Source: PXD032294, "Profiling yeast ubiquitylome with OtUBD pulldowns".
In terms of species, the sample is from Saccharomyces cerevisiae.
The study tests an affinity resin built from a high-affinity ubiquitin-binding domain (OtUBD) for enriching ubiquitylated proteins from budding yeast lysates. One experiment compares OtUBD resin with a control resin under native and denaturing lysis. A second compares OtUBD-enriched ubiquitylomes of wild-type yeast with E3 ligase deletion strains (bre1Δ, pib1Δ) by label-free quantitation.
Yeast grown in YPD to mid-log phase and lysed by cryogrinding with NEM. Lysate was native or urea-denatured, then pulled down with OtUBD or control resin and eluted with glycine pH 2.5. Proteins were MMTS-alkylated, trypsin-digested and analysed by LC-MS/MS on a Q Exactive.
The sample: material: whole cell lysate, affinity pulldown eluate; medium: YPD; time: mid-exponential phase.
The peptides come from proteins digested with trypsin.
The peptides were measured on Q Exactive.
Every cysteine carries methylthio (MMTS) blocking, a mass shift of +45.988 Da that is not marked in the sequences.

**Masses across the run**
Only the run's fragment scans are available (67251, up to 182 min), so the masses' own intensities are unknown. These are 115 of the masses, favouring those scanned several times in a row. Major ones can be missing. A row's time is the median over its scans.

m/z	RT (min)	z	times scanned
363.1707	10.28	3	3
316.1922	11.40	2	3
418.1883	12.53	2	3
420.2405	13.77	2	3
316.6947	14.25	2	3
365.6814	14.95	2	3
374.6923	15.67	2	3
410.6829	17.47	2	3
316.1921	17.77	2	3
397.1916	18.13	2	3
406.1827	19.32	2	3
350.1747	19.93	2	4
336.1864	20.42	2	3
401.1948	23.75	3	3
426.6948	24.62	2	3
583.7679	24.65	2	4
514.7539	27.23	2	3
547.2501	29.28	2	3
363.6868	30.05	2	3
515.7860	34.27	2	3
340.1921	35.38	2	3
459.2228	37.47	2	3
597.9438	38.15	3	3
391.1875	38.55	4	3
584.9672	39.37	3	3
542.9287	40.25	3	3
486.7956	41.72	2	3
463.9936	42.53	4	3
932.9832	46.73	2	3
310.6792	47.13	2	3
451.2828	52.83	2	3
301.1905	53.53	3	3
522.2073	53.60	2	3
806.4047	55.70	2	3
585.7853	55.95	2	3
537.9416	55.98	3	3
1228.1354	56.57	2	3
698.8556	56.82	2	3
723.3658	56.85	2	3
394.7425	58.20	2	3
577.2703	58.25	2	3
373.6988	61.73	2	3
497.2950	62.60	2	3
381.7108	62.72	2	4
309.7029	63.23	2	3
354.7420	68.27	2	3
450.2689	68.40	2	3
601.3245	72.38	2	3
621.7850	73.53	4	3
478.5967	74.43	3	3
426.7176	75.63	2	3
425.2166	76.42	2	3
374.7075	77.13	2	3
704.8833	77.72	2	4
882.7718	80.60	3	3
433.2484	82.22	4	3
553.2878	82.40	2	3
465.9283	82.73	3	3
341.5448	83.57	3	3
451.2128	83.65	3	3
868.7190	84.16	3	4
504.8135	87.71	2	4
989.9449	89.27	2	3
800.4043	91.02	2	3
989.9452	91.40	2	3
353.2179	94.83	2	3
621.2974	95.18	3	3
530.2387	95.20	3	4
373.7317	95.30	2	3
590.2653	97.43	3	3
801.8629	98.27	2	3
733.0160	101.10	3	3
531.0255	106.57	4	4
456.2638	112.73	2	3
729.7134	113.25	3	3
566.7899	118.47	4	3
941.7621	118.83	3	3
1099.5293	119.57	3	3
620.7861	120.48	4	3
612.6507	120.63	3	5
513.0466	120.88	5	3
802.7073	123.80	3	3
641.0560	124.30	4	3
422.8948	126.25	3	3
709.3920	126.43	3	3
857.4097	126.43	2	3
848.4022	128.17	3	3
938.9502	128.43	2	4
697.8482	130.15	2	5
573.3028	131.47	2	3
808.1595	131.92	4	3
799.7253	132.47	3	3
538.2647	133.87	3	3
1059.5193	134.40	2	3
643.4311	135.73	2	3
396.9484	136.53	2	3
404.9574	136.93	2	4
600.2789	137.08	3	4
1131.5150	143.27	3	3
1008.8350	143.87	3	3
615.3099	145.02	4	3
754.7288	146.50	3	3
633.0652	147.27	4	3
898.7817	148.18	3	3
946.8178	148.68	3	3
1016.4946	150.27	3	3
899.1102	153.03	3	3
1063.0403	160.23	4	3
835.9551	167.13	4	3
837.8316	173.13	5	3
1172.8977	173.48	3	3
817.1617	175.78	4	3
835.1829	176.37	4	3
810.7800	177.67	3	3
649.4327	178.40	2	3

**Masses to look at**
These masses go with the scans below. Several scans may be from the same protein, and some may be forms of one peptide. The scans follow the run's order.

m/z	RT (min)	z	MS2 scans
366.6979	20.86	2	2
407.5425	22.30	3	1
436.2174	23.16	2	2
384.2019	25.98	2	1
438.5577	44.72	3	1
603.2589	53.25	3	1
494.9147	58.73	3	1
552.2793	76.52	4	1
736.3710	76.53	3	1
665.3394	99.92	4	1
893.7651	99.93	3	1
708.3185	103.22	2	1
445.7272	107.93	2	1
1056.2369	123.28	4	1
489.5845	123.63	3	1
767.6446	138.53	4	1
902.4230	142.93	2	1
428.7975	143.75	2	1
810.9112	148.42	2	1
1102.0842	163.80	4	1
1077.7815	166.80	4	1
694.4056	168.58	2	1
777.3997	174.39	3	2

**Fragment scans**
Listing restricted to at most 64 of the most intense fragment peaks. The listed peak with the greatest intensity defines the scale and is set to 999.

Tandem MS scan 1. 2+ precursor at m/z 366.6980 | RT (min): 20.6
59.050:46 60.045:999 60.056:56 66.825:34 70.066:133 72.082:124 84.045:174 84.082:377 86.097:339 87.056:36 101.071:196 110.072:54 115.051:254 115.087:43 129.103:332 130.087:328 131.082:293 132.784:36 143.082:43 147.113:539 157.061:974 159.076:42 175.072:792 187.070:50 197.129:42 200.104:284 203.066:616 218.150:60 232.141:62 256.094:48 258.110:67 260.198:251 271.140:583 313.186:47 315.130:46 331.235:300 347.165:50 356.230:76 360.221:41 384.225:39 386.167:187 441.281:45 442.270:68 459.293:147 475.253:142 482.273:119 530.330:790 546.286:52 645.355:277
Proposed peptide: SDAQAIK 99%
From: Small ribosomal subunit protein uS2A (RPS0A, P32905)
Interpreted peaks: {"147.11": "y1", "260.20": "y2", "331.24": "y3", "459.29": "y4", "530.33": "y5", "645.36": "y6", "203.07": "b2", "129.10": "y1-H2O", "130.09": "y1-NH3", "441.28": "y4-H2O", "442.27": "y4-NH3", "256.09": "b3-H2O", "60.05": "a1", "175.07": "a2", "159.08": "int(DA-CO)", "187.07": "int(DA)", "200.10": "int(AQ)", "271.14": "int(AQA)", "313.19": "int(QAI)", "315.13": "int(DAQ)", "384.23": "int(AQAI)", "386.17": "int(DAQA)", "84.05": "Q-NH3 immonium", "84.08": "K-NH3 immonium", "86.10": "L/I immonium", "101.07": "Q immonium"}

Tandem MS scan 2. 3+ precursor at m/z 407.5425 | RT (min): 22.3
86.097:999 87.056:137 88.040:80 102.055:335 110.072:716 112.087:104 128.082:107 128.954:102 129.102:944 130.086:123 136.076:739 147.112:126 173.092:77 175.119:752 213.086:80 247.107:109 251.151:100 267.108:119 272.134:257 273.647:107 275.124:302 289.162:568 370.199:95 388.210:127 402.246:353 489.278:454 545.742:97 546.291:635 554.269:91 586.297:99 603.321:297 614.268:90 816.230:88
Proposed peptide: LHHETNSLNR 99%
From: SAGA complex subunit SPT7 (SPT7, P35177)
Interpreted peaks: {"175.12": "y1", "289.16": "y2", "402.25": "y3", "489.28": "y4", "603.32": "y5", "554.27": "y9^2", "251.15": "b2", "388.21": "b3", "272.13": "y2-NH3", "586.30": "y5-NH3", "370.20": "b3-H2O", "267.11": "int(HE)", "275.12": "int(HH)", "86.10": "L/I immonium", "87.06": "N immonium", "102.06": "E immonium", "110.07": "H immonium", "112.09": "R-NH3 immonium"}

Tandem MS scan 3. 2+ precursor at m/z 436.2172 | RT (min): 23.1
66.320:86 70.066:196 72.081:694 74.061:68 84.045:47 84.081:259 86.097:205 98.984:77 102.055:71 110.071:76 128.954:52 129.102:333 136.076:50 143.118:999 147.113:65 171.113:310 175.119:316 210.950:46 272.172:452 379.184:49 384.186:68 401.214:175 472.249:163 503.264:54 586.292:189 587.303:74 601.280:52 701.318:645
Proposed peptide: AVDNAPER 99%
From: ATP-dependent DNA helicase RRM3 (RRM3, P38766)
Interpreted peaks: {"175.12": "y1", "401.21": "y3", "472.25": "y4", "586.29": "y5", "701.32": "y6", "171.11": "b2", "384.19": "y3-NH3", "143.12": "a2", "70.07": "P immonium", "72.08": "V immonium", "84.05": "E-H2O immonium", "102.06": "E immonium"}

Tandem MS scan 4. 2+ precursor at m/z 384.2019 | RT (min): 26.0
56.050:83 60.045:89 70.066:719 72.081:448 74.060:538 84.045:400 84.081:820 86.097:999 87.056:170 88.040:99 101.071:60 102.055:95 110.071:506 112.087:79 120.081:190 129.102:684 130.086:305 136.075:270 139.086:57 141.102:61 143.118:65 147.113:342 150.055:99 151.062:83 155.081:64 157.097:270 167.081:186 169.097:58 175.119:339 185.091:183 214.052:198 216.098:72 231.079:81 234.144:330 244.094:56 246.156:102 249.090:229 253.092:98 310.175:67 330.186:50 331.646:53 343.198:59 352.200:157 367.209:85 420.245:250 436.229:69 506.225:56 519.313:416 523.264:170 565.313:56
Proposed peptide: TM[+15.9949]VSVSK 98%
From: Nonsense-mediated mRNA decay protein 5 (NMD5, P46970)
Interpreted peaks: {"147.11": "y1", "234.14": "y2", "420.25": "y4", "519.31": "y5", "249.09": "b2", "129.10": "y1-H2O", "130.09": "y1-NH3", "185.09": "b2-CH4SO", "231.08": "b2-H2O", "74.06": "a1", "352.20": "parent-CH4SO^2", "60.05": "S immonium", "72.08": "V immonium", "84.08": "K-NH3 immonium"}

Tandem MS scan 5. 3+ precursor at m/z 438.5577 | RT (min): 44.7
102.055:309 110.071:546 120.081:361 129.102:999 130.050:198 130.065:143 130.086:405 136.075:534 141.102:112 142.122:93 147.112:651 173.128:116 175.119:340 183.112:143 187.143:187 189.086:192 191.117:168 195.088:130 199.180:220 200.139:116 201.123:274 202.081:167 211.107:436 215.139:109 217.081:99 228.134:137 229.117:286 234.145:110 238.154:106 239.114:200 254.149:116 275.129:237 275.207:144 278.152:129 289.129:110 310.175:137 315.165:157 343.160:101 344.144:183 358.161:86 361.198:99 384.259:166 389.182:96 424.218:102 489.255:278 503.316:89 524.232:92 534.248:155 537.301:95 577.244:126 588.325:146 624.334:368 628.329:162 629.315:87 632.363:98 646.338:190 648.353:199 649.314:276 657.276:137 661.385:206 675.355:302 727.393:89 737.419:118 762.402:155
Proposed peptide: THNSHLSLNYK 99%
From: Signal recognition particle subunit SRP21 (SRP21, P32342)
Interpreted peaks: {"147.11": "y1", "310.18": "y2", "424.22": "y3", "537.30": "y4", "624.33": "y5", "737.42": "y6", "239.11": "b2", "577.24": "b5", "289.13": "b5^2", "389.18": "b7^2", "129.10": "y1-H2O", "130.09": "y1-NH3", "315.17": "int(SLN)", "110.07": "H immonium", "136.08": "Y immonium"}

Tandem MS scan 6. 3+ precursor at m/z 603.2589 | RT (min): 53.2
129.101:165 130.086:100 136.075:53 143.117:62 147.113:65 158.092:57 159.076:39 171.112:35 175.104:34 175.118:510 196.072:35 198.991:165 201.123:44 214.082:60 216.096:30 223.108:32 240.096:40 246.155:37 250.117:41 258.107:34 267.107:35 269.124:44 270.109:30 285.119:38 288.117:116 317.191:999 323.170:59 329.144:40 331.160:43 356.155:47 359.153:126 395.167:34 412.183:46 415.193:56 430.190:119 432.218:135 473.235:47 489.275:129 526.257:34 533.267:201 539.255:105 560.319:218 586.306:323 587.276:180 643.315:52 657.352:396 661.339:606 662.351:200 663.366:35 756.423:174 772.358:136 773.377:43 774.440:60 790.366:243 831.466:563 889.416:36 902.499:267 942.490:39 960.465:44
Proposed peptide: no confident match

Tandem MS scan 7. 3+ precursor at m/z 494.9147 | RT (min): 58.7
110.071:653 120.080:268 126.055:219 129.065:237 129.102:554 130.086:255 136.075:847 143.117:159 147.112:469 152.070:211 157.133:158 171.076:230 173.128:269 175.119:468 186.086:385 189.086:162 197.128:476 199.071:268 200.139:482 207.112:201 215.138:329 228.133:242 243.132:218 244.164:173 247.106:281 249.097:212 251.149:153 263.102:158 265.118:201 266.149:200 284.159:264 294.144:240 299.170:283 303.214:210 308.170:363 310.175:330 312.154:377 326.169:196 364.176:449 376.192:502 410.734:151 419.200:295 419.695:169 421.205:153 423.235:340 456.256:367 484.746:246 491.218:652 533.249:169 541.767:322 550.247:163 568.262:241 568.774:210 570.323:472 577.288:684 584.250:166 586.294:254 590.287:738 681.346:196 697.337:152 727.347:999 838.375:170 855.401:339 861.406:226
Proposed peptide: ESIANLQHVDSNR 99%
From: Nonsense-mediated mRNA decay protein 5 (NMD5, P46970)
Interpreted peaks: {"175.12": "y1", "376.19": "y3", "491.22": "y4", "590.29": "y5", "727.35": "y6", "364.18": "y6^2", "855.40": "y7", "484.75": "y8^2", "541.77": "y9^2", "577.29": "y10^2", "838.38": "y7-NH3", "419.20": "y7-H2O^2", "419.70": "y7-NH3^2", "568.77": "y10-NH3^2", "199.07": "b2-H2O", "312.15": "b3-H2O", "189.09": "a2", "299.17": "int(IAN)", "110.07": "H immonium"}

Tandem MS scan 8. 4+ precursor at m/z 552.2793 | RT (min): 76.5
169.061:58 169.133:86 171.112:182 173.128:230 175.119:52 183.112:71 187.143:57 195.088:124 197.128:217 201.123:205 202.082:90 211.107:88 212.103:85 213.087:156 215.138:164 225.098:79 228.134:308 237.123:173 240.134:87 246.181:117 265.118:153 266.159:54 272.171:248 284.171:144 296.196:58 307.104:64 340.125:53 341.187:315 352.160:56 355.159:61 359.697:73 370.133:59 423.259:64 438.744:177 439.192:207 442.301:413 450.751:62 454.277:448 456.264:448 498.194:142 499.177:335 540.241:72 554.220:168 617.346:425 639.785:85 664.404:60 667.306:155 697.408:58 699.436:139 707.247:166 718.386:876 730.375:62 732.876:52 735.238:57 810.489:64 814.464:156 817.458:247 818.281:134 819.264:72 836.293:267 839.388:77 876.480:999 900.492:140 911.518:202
Proposed peptide: QGSNELLDSHVDPDEKPVVK 90%
From: Nonsense-mediated mRNA decay protein 5 (NMD5, P46970)
Interpreted peaks: {"246.18": "y2", "173.13": "y3^2", "442.30": "y4", "699.44": "y6", "814.46": "y7", "911.52": "y8", "456.26": "y8^2", "732.88": "y13^2", "169.06": "b2-NH3", "370.13": "b4-NH3", "498.19": "b5-H2O", "499.18": "b5-NH3", "839.39": "b8-H2O", "639.79": "b12-NH3^2", "296.20": "int(PVV)", "340.13": "int(DSH)", "352.16": "int(HVD)", "439.19": "int(DSHV)"}

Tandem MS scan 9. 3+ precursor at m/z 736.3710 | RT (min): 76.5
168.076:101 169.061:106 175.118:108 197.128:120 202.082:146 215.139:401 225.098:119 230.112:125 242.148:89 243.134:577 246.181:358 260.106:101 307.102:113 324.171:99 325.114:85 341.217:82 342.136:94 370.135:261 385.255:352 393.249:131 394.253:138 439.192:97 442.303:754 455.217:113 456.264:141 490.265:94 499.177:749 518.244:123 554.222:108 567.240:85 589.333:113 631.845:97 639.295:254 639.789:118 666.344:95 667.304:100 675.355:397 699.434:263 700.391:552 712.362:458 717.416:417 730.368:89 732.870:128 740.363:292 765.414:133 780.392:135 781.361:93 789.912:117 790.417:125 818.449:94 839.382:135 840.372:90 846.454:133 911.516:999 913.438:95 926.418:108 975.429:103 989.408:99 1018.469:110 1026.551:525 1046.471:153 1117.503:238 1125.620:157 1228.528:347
Proposed peptide: QGSNELLDSHVDPDEKPVVK isolated at M+1 90%
From: Nonsense-mediated mRNA decay protein 5 (NMD5, P46970)
Interpreted peaks: {"246.18": "y2", "442.30": "y4", "699.43": "y6", "911.52": "y8", "456.26": "y8^2", "1026.55": "y9", "1125.62": "y10", "631.85": "y11^2", "675.36": "y12^2", "732.87": "y13^2", "341.22": "y6-H2O^2", "666.34": "y12-H2O^2", "780.39": "y14-H2O^2", "168.08": "b2-H2O", "169.06": "b2-NH3", "370.14": "b4-NH3", "499.18": "b5-NH3", "839.38": "b8-H2O", "840.37": "b8-NH3", "926.42": "b9-H2O", "639.30": "b12-H2O^2", "639.79": "b12-NH3^2", "730.37": "parent-NH3^3", "197.13": "int(PV)", "202.08": "int(SN)", "215.14": "int(EL-CO)", "225.10": "int(SH)", "243.13": "int(EL)", "439.19": "int(DSHV)"}

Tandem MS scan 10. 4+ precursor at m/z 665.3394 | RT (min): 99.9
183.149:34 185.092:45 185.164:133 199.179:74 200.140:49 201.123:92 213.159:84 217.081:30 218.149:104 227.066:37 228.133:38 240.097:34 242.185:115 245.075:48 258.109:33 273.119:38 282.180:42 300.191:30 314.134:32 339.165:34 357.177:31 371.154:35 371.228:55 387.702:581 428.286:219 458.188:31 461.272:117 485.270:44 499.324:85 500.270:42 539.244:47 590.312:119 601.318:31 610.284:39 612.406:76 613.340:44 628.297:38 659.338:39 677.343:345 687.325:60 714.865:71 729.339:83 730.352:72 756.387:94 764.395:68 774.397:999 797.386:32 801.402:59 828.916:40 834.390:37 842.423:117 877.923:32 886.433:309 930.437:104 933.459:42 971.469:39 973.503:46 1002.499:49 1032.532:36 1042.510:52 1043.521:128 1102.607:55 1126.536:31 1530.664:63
Proposed peptide: LKEETEAELKEQVEDIPSEGSVAK 99%
From: 25S rRNA (adenine(645)-N(1))-methyltransferase (RRP8, P38961)
Interpreted peaks: {"218.15": "y2", "461.27": "y5", "590.31": "y6", "677.34": "y7", "774.40": "y8", "387.70": "y8^2", "1002.50": "y10", "242.19": "b2", "371.23": "b3", "500.27": "b4", "601.32": "b5", "730.35": "b6", "801.40": "b7", "930.44": "b8", "1043.52": "b9", "714.87": "b12^2", "764.40": "b13^2", "828.92": "b14^2", "886.43": "b15^2", "200.14": "y2-H2O", "201.12": "y2-NH3", "300.19": "y3-NH3", "659.34": "y7-H2O", "756.39": "y8-H2O", "877.92": "b15-NH3^2", "185.09": "int(PS)", "217.08": "int(SE)", "227.07": "int(ED-H2O)", "228.13": "int(QV)", "240.10": "int(EQ-H2O)", "245.08": "int(ED)", "258.11": "int(EQ)", "314.13": "int(PSE)", "339.17": "int(EQV-H2O)", "357.18": "int(EQV)", "371.15": "int(PSEG)", "458.19": "int(PSEGS)", "485.27": "int(KEQV)"}

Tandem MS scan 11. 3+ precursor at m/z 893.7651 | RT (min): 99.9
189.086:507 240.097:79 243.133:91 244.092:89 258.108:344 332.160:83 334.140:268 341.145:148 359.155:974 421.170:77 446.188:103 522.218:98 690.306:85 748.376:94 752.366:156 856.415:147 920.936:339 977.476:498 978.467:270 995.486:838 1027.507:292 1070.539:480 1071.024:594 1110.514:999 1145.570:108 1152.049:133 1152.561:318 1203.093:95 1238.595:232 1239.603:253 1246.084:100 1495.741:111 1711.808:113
Proposed peptide: STSTYSVIESESGLKN[+0.9840]GSVSNNYVR 90%
From: Uncharacterized membrane protein TOS7 (TOS7, Q08157)
Interpreted peaks: {"752.37": "y6", "995.49": "y9", "1110.51": "y10", "1238.60": "y11", "1495.74": "y14", "748.38": "y14^2", "1711.81": "y16", "856.42": "y16^2", "920.94": "y17^2", "977.48": "y18^2", "1070.54": "y20^2", "1152.05": "y21^2", "1246.08": "y23^2", "189.09": "b2", "978.47": "y9-NH3", "258.11": "b3-H2O", "359.16": "b4-H2O", "522.22": "b5-H2O", "243.13": "int(IE)", "1152.56": "y21^2 iso1", "1239.60": "y11 iso1"}

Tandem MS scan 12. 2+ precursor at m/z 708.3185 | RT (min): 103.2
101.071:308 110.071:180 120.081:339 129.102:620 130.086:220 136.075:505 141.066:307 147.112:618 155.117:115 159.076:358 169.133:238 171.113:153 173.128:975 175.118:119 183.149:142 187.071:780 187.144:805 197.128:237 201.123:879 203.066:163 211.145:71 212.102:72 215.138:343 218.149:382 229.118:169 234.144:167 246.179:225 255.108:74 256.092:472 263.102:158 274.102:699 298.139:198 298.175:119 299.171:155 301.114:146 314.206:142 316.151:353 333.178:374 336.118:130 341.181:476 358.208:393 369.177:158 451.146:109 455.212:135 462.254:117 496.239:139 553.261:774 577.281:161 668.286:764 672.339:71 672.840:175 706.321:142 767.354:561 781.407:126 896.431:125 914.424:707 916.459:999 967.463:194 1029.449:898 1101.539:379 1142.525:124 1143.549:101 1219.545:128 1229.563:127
Proposed peptide: ADSLDFVDGYDAK 99%
From: Nonsense-mediated mRNA decay protein 5 (NMD5, P46970)
Interpreted peaks: {"147.11": "y1", "218.15": "y2", "333.18": "y3", "496.24": "y4", "553.26": "y5", "668.29": "y6", "767.35": "y7", "914.42": "y8", "1029.45": "y9", "1142.53": "y10", "1229.56": "y11", "187.07": "b2", "274.10": "b3", "129.10": "y1-H2O", "130.09": "y1-NH3", "201.12": "y2-NH3", "316.15": "y3-NH3", "256.09": "b3-H2O", "369.18": "b4-H2O", "159.08": "a2", "203.07": "int(DS)", "229.12": "int(LD)", "263.10": "int(DF)", "336.12": "int(DGY)", "451.15": "int(DGYD)", "120.08": "F immonium", "136.08": "Y immonium"}

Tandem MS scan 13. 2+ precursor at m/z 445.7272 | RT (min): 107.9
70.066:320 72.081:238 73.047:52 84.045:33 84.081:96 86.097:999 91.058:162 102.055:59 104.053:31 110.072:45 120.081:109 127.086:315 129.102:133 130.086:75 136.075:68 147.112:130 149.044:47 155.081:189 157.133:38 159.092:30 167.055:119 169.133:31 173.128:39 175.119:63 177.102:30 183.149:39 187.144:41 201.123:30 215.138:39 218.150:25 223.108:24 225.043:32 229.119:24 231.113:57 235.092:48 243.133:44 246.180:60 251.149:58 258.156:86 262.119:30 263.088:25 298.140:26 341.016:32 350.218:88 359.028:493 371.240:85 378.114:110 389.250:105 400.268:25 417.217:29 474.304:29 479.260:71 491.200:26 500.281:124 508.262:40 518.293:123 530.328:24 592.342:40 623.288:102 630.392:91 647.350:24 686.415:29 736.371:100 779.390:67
Proposed peptide: GPIDCLVK 99%
From: Mitochondrial oxaloacetate transport protein (OAC1, P32332)
Interpreted peaks: {"147.11": "y1", "246.18": "y2", "508.26": "y4", "623.29": "y5", "736.37": "y6", "417.22": "y7^2", "155.08": "b2", "129.10": "y1-H2O", "130.09": "y1-NH3", "127.09": "a2", "201.12": "int(ID-CO)", "229.12": "int(ID)", "235.09": "int(CL-CO)", "263.09": "int(CL)", "378.11": "int(IDC)", "491.20": "int(IDCL)", "70.07": "P immonium", "72.08": "V immonium", "84.08": "K-NH3 immonium", "86.10": "L/I immonium"}

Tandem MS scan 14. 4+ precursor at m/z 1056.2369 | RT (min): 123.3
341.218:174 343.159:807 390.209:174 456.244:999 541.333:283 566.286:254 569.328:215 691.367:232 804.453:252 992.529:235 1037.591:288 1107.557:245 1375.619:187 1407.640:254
Proposed peptide: LLNDIMETSFNEPNDSHINSM[+15.9949]SSYNDKDSTLTSISQR isolated at M+2 70%; or something else 30%
From: Uncharacterized membrane protein TOS7 (TOS7, Q08157), if the peptide is right
Interpreted peaks: {"390.21": "y3", "691.37": "y6", "804.45": "y7", "992.53": "y9", "1107.56": "y10", "341.22": "b3", "456.24": "b4", "569.33": "b5", "1407.64": "b12", "541.33": "a5", "343.16": "int(LND)"}

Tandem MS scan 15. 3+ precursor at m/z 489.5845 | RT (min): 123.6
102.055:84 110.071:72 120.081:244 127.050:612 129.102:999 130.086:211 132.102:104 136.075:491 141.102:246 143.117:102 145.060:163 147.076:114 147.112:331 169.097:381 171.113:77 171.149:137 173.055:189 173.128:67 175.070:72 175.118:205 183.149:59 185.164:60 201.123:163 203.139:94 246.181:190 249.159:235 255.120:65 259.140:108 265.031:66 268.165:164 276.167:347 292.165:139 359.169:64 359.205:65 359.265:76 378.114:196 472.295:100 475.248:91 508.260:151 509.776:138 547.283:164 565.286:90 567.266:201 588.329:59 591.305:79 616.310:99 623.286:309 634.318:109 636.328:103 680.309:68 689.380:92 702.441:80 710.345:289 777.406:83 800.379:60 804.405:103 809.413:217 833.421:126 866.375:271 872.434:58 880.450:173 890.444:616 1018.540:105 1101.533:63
Against scan 13, this peptide measures about 576.29 Da heavier. Shared peaks include scan 13's y1, y2, y4 and y5.
Proposed peptide: GDLYKGPIDCLVK 99%
From: Mitochondrial oxaloacetate transport protein (OAC1, P32332)
Interpreted peaks: {"147.11": "y1", "246.18": "y2", "359.27": "y3", "508.26": "y4", "623.29": "y5", "833.42": "y7", "890.44": "y8", "1018.54": "y9", "509.78": "y9^2", "591.31": "y10^2", "173.06": "b2", "634.32": "b6", "129.10": "y1-H2O", "130.09": "y1-NH3", "872.43": "y8-H2O", "616.31": "b6-H2O", "145.06": "a2", "268.17": "int(GPI)", "378.11": "int(IDC)", "136.08": "Y immonium"}

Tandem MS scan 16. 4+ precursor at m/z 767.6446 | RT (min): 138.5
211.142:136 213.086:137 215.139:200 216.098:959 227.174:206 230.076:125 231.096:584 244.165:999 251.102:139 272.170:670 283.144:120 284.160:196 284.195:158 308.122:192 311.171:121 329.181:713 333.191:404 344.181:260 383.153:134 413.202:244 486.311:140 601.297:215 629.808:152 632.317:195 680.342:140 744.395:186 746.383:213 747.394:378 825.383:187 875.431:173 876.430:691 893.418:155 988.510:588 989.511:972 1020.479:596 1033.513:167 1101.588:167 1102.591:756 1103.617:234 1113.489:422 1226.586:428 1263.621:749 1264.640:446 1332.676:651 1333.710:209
Proposed peptide: TNLLGDNFKN[+0.9840]GTNITVVPDIISHNQDPK isolated at M+2 70%; or TNLLGDNFKNGTN[+0.9840]ITVVPDIISHNQDPK isolated at M+2 15%; or TNLLGDN[+0.9840]FKNGTNITVVPDIISHNQDPK isolated at M+2 5%
From: Uncharacterized membrane protein TOS7 (TOS7, Q08157)
Interpreted peaks for the first candidate: {"244.17": "y2", "601.30": "y5", "825.38": "y7", "413.20": "y7^2", "1263.62": "y11", "632.32": "y11^2", "216.10": "b2", "329.18": "b3", "875.43": "b8", "311.17": "b3-H2O", "629.81": "b12-H2O^2", "284.20": "int(LLG)", "876.43": "b8 iso1"}

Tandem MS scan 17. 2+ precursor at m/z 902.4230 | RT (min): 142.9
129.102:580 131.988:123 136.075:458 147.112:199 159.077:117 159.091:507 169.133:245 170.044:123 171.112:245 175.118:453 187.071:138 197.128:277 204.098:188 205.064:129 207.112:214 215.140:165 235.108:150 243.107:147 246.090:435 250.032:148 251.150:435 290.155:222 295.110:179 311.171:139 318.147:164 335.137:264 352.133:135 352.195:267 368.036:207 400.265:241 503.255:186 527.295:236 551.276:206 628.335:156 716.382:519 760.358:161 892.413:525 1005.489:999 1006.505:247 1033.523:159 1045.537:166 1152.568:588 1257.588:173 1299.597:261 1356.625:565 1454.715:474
Proposed peptide: HLTPADQELFM[+15.9949]GIMNA 99%
From: Nonsense-mediated mRNA decay protein 5 (NMD5, P46970)
Interpreted peaks: {"204.10": "y2", "335.14": "y3", "251.15": "b2", "352.20": "b3", "892.41": "b8", "1005.49": "b9", "503.26": "b9^2", "1152.57": "b10", "1299.60": "b11", "1356.63": "b12", "187.07": "y2-NH3", "318.15": "int(M[+15.9949]GI)", "352.13": "int(FM[+15.9949]G)"}

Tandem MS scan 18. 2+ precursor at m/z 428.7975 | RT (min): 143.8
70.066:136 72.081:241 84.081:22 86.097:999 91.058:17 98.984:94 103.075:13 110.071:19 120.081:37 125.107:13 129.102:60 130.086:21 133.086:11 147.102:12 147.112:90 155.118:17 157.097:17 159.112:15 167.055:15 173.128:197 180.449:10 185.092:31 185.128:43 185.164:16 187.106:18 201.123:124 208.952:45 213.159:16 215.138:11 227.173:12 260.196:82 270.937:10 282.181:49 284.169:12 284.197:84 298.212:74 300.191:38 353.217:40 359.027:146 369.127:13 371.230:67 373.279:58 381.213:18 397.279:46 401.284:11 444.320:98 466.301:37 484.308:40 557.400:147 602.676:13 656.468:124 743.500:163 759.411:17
Proposed peptide: LSVLALLK 99%
From: Nonsense-mediated mRNA decay protein 5 (NMD5, P46970)
Interpreted peaks: {"147.11": "y1", "260.20": "y2", "373.28": "y3", "444.32": "y4", "557.40": "y5", "656.47": "y6", "743.50": "y7", "201.12": "b2", "300.19": "b3", "484.31": "b5", "129.10": "y1-H2O", "130.09": "y1-NH3", "282.18": "b3-H2O", "466.30": "b5-H2O", "173.13": "a2", "159.11": "int(SV-CO)", "185.13": "int(LA)", "185.16": "int(VL-CO)", "187.11": "int(SV)", "213.16": "int(VL)", "227.17": "int(LL)", "284.20": "int(VLA)", "298.21": "int(LAL)", "371.23": "int(SVLA)", "397.28": "int(VLAL)", "72.08": "V immonium", "84.08": "K-NH3 immonium", "86.10": "L/I immonium"}

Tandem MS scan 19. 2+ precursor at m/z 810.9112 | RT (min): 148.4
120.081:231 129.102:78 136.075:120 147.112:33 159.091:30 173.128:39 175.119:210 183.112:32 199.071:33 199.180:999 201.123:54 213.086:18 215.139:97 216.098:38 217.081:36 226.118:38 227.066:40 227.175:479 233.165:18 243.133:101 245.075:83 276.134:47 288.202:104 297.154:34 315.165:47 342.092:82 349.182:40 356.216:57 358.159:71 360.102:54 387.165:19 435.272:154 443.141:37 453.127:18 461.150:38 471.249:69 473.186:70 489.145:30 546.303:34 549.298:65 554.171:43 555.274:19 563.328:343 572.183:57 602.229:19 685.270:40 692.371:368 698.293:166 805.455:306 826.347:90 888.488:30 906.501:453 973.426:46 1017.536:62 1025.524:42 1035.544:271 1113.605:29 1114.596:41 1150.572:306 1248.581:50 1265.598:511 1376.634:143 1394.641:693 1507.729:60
Proposed peptide: LLEDDETLEQFLR 99%
From: Fimbrin (SAC6, P32599)
Interpreted peaks: {"175.12": "y1", "288.20": "y2", "435.27": "y3", "563.33": "y4", "692.37": "y5", "805.46": "y6", "906.50": "y7", "1035.54": "y8", "1150.57": "y9", "1265.60": "y10", "1394.64": "y11", "1507.73": "y12", "227.18": "b2", "356.22": "b3", "471.25": "b4", "546.30": "y4-NH3", "888.49": "y7-H2O", "1017.54": "y8-H2O", "1248.58": "y10-NH3", "1376.63": "y11-H2O", "199.18": "a2", "215.14": "int(TL)", "217.08": "int(ED-CO)", "227.07": "int(ED-H2O)", "243.13": "int(LE)", "245.08": "int(ED)", "276.13": "int(QF)", "342.09": "int(EDD-H2O)", "358.16": "int(LED)", "360.10": "int(EDD)", "461.15": "int(DDET)", "473.19": "int(LEDD)", "489.15": "int(EDDE)", "120.08": "F immonium"}

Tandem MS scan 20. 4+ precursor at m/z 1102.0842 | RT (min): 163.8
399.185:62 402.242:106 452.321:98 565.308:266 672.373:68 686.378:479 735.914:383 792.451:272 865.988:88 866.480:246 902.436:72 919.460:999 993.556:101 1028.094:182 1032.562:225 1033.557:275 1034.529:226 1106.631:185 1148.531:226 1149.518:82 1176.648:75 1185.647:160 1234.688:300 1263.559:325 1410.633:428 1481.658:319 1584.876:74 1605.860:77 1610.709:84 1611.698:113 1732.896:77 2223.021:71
Proposed peptide: LVGPHYNVILQHVIFPLLKPTAETLEAFDNDPQEYINR isolated at M+1 90%
From: Nonsense-mediated mRNA decay protein 5 (NMD5, P46970)
Interpreted peaks: {"402.24": "y3", "565.31": "y4", "919.46": "y7", "1148.53": "y9", "1263.56": "y10", "1410.63": "y11", "1481.66": "y12", "1610.71": "y13", "2223.02": "y19", "1034.53": "y35^4", "993.56": "b9", "1106.63": "b10", "1234.69": "b11", "686.38": "b12^2", "735.91": "b13^2", "792.45": "b14^2", "865.99": "b15^2", "902.44": "y7-NH3", "399.19": "int(PTAE)", "452.32": "int(PLLK)"}

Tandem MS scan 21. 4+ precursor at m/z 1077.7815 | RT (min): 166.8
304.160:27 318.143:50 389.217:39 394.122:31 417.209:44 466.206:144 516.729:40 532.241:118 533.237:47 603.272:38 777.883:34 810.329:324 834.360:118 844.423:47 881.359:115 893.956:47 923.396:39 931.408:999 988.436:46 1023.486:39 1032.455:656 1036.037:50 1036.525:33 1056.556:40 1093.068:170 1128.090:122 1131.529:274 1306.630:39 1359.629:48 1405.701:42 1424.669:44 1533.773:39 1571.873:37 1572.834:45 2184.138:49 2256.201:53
Proposed peptide: SFKDQALSNAHFLLDVLNGIAPGYVDYDLVTPGNTEEER 90%
From: Fimbrin (SAC6, P32599)
Interpreted peaks: {"304.16": "y2", "834.36": "y7", "931.41": "y8", "466.21": "y8^2", "1032.46": "y9", "516.73": "y9^2", "1131.53": "y10", "1359.63": "y12", "844.42": "b15^2", "893.96": "b16^2", "1036.04": "b19^2", "2184.14": "b20", "1128.09": "b21^2", "318.14": "int(PGY)", "394.12": "int(DYD)", "417.21": "int(PGYV)", "532.24": "int(PGYVD)"}

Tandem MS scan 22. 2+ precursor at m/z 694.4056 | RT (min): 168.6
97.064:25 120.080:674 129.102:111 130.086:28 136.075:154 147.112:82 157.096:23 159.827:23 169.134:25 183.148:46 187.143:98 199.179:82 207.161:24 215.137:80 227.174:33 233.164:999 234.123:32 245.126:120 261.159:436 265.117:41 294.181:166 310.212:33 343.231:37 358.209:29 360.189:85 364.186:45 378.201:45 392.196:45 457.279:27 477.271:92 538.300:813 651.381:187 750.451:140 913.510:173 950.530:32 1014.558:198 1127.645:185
Proposed peptide: FILTYVLPFFK 99%
From: Nonsense-mediated mRNA decay protein 5 (NMD5, P46970)
Interpreted peaks: {"147.11": "y1", "294.18": "y2", "538.30": "y4", "651.38": "y5", "750.45": "y6", "913.51": "y7", "1014.56": "y8", "1127.65": "y9", "261.16": "b2", "129.10": "y1-H2O", "130.09": "y1-NH3", "457.28": "b4-H2O", "233.16": "a2", "187.14": "int(LT-CO)", "199.18": "int(IL-CO)", "215.14": "int(LT)", "227.17": "int(IL)", "245.13": "int(PF)", "265.12": "int(TY)", "310.21": "int(VLP)", "358.21": "int(LPF)", "360.19": "int(LTY-H2O)", "364.19": "int(TYV)", "378.20": "int(LTY)", "392.20": "int(PFF)", "477.27": "int(LTYV)", "120.08": "F immonium", "136.08": "Y immonium"}

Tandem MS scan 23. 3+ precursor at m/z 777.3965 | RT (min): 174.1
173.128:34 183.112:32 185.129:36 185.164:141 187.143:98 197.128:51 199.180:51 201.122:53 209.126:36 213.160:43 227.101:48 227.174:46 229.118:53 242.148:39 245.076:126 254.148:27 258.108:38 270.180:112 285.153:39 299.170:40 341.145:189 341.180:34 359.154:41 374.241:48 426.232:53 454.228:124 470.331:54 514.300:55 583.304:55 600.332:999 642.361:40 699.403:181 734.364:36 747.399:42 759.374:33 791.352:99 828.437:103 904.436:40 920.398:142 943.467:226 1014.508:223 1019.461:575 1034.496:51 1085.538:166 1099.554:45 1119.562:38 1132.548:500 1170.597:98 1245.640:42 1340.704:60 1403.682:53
Proposed peptide: VPGFLGACLDIIAADEVPENIK 99%
From: Nonsense-mediated mRNA decay protein 5 (NMD5, P46970)
Interpreted peaks: {"374.24": "y3", "600.33": "y5", "699.40": "y6", "828.44": "y7", "943.47": "y8", "1014.51": "y9", "1085.54": "y10", "197.13": "b2", "254.15": "b3", "514.30": "b5", "642.36": "b7", "791.35": "b8", "904.44": "b9", "1019.46": "b10", "1132.55": "b11", "1245.64": "b12", "583.30": "y5-NH3", "185.13": "int(IA)", "199.18": "int(II-CO)", "201.12": "int(LD-CO)", "227.10": "int(PE)", "227.17": "int(II)", "229.12": "int(LD)", "242.15": "int(LGA)", "245.08": "int(DE)", "258.11": "int(AAD)", "341.15": "int(PEN)", "454.23": "int(PENI)"}

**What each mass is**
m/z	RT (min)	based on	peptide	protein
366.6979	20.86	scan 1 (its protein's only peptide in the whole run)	SDAQAIK	RPS0A (rests on one peptide)
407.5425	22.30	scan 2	LHHETNSLNR	SPT7
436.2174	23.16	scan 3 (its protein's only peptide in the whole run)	AVDNAPER	RRM3 (rests on one peptide)
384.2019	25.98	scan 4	TM[+15.9949]VSVSK	NMD5
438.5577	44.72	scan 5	THNSHLSLNYK	SRP21
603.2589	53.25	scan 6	unknown	-
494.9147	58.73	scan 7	ESIANLQHVDSNR	NMD5
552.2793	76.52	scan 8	QGSNELLDSHVDPDEKPVVK	NMD5
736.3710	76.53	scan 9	QGSNELLDSHVDPDEKPVVK isolated at M+1	NMD5
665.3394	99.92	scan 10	LKEETEAELKEQVEDIPSEGSVAK	RRP8
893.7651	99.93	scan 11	STSTYSVIESESGLKN[+0.9840]GSVSNNYVR	TOS7
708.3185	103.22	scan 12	ADSLDFVDGYDAK	NMD5
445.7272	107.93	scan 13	GPIDCLVK	OAC1
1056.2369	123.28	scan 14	LLNDIMETSFNEPNDSHINSM[+15.9949]SSYNDKDSTLTSISQR isolated at M+2 (uncertain)	TOS7, if the peptide is right
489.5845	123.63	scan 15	GDLYKGPIDCLVK	OAC1
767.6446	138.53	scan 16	TNLLGDNFKN[+0.9840]GTNITVVPDIISHNQDPK isolated at M+2 (uncertain)	TOS7
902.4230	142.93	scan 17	HLTPADQELFM[+15.9949]GIMNA	NMD5
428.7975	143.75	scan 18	LSVLALLK	NMD5
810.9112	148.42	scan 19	LLEDDETLEQFLR	SAC6
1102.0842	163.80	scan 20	LVGPHYNVILQHVIFPLLKPTAETLEAFDNDPQEYINR isolated at M+1	NMD5
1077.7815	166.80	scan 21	SFKDQALSNAHFLLDVLNGIAPGYVDYDLVTPGNTEEER	SAC6
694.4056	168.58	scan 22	FILTYVLPFFK	NMD5
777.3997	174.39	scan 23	VPGFLGACLDIIAADEVPENIK	NMD5

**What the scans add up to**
- Scans 4, 7, 8, 9, 12, 17, 18, 20, 22 and 23: 9 peptides of Nonsense-mediated mRNA decay protein 5 (NMD5, P46970). These scans cover residues 34-55, 76-95, 101-107, 356-393, 481-491, 879-886, 975-987, 1014-1026 and 1033-1048 of its 1048 residues.
- Scans 11 and 16: 2 peptides of Uncharacterized membrane protein TOS7 (TOS7, Q08157). These scans cover residues 234-261 and 306-330 of its 551 residues. Scan 14 may belong here too.
- Scans 13 and 15: 2 peptides of Mitochondrial oxaloacetate transport protein (OAC1, P32332). These scans cover residues 262-274 of its 324 residues.
- Scans 19 and 21: 2 peptides of Fimbrin (SAC6, P32599). These scans cover residues 274-286 and 559-597 of its 642 residues.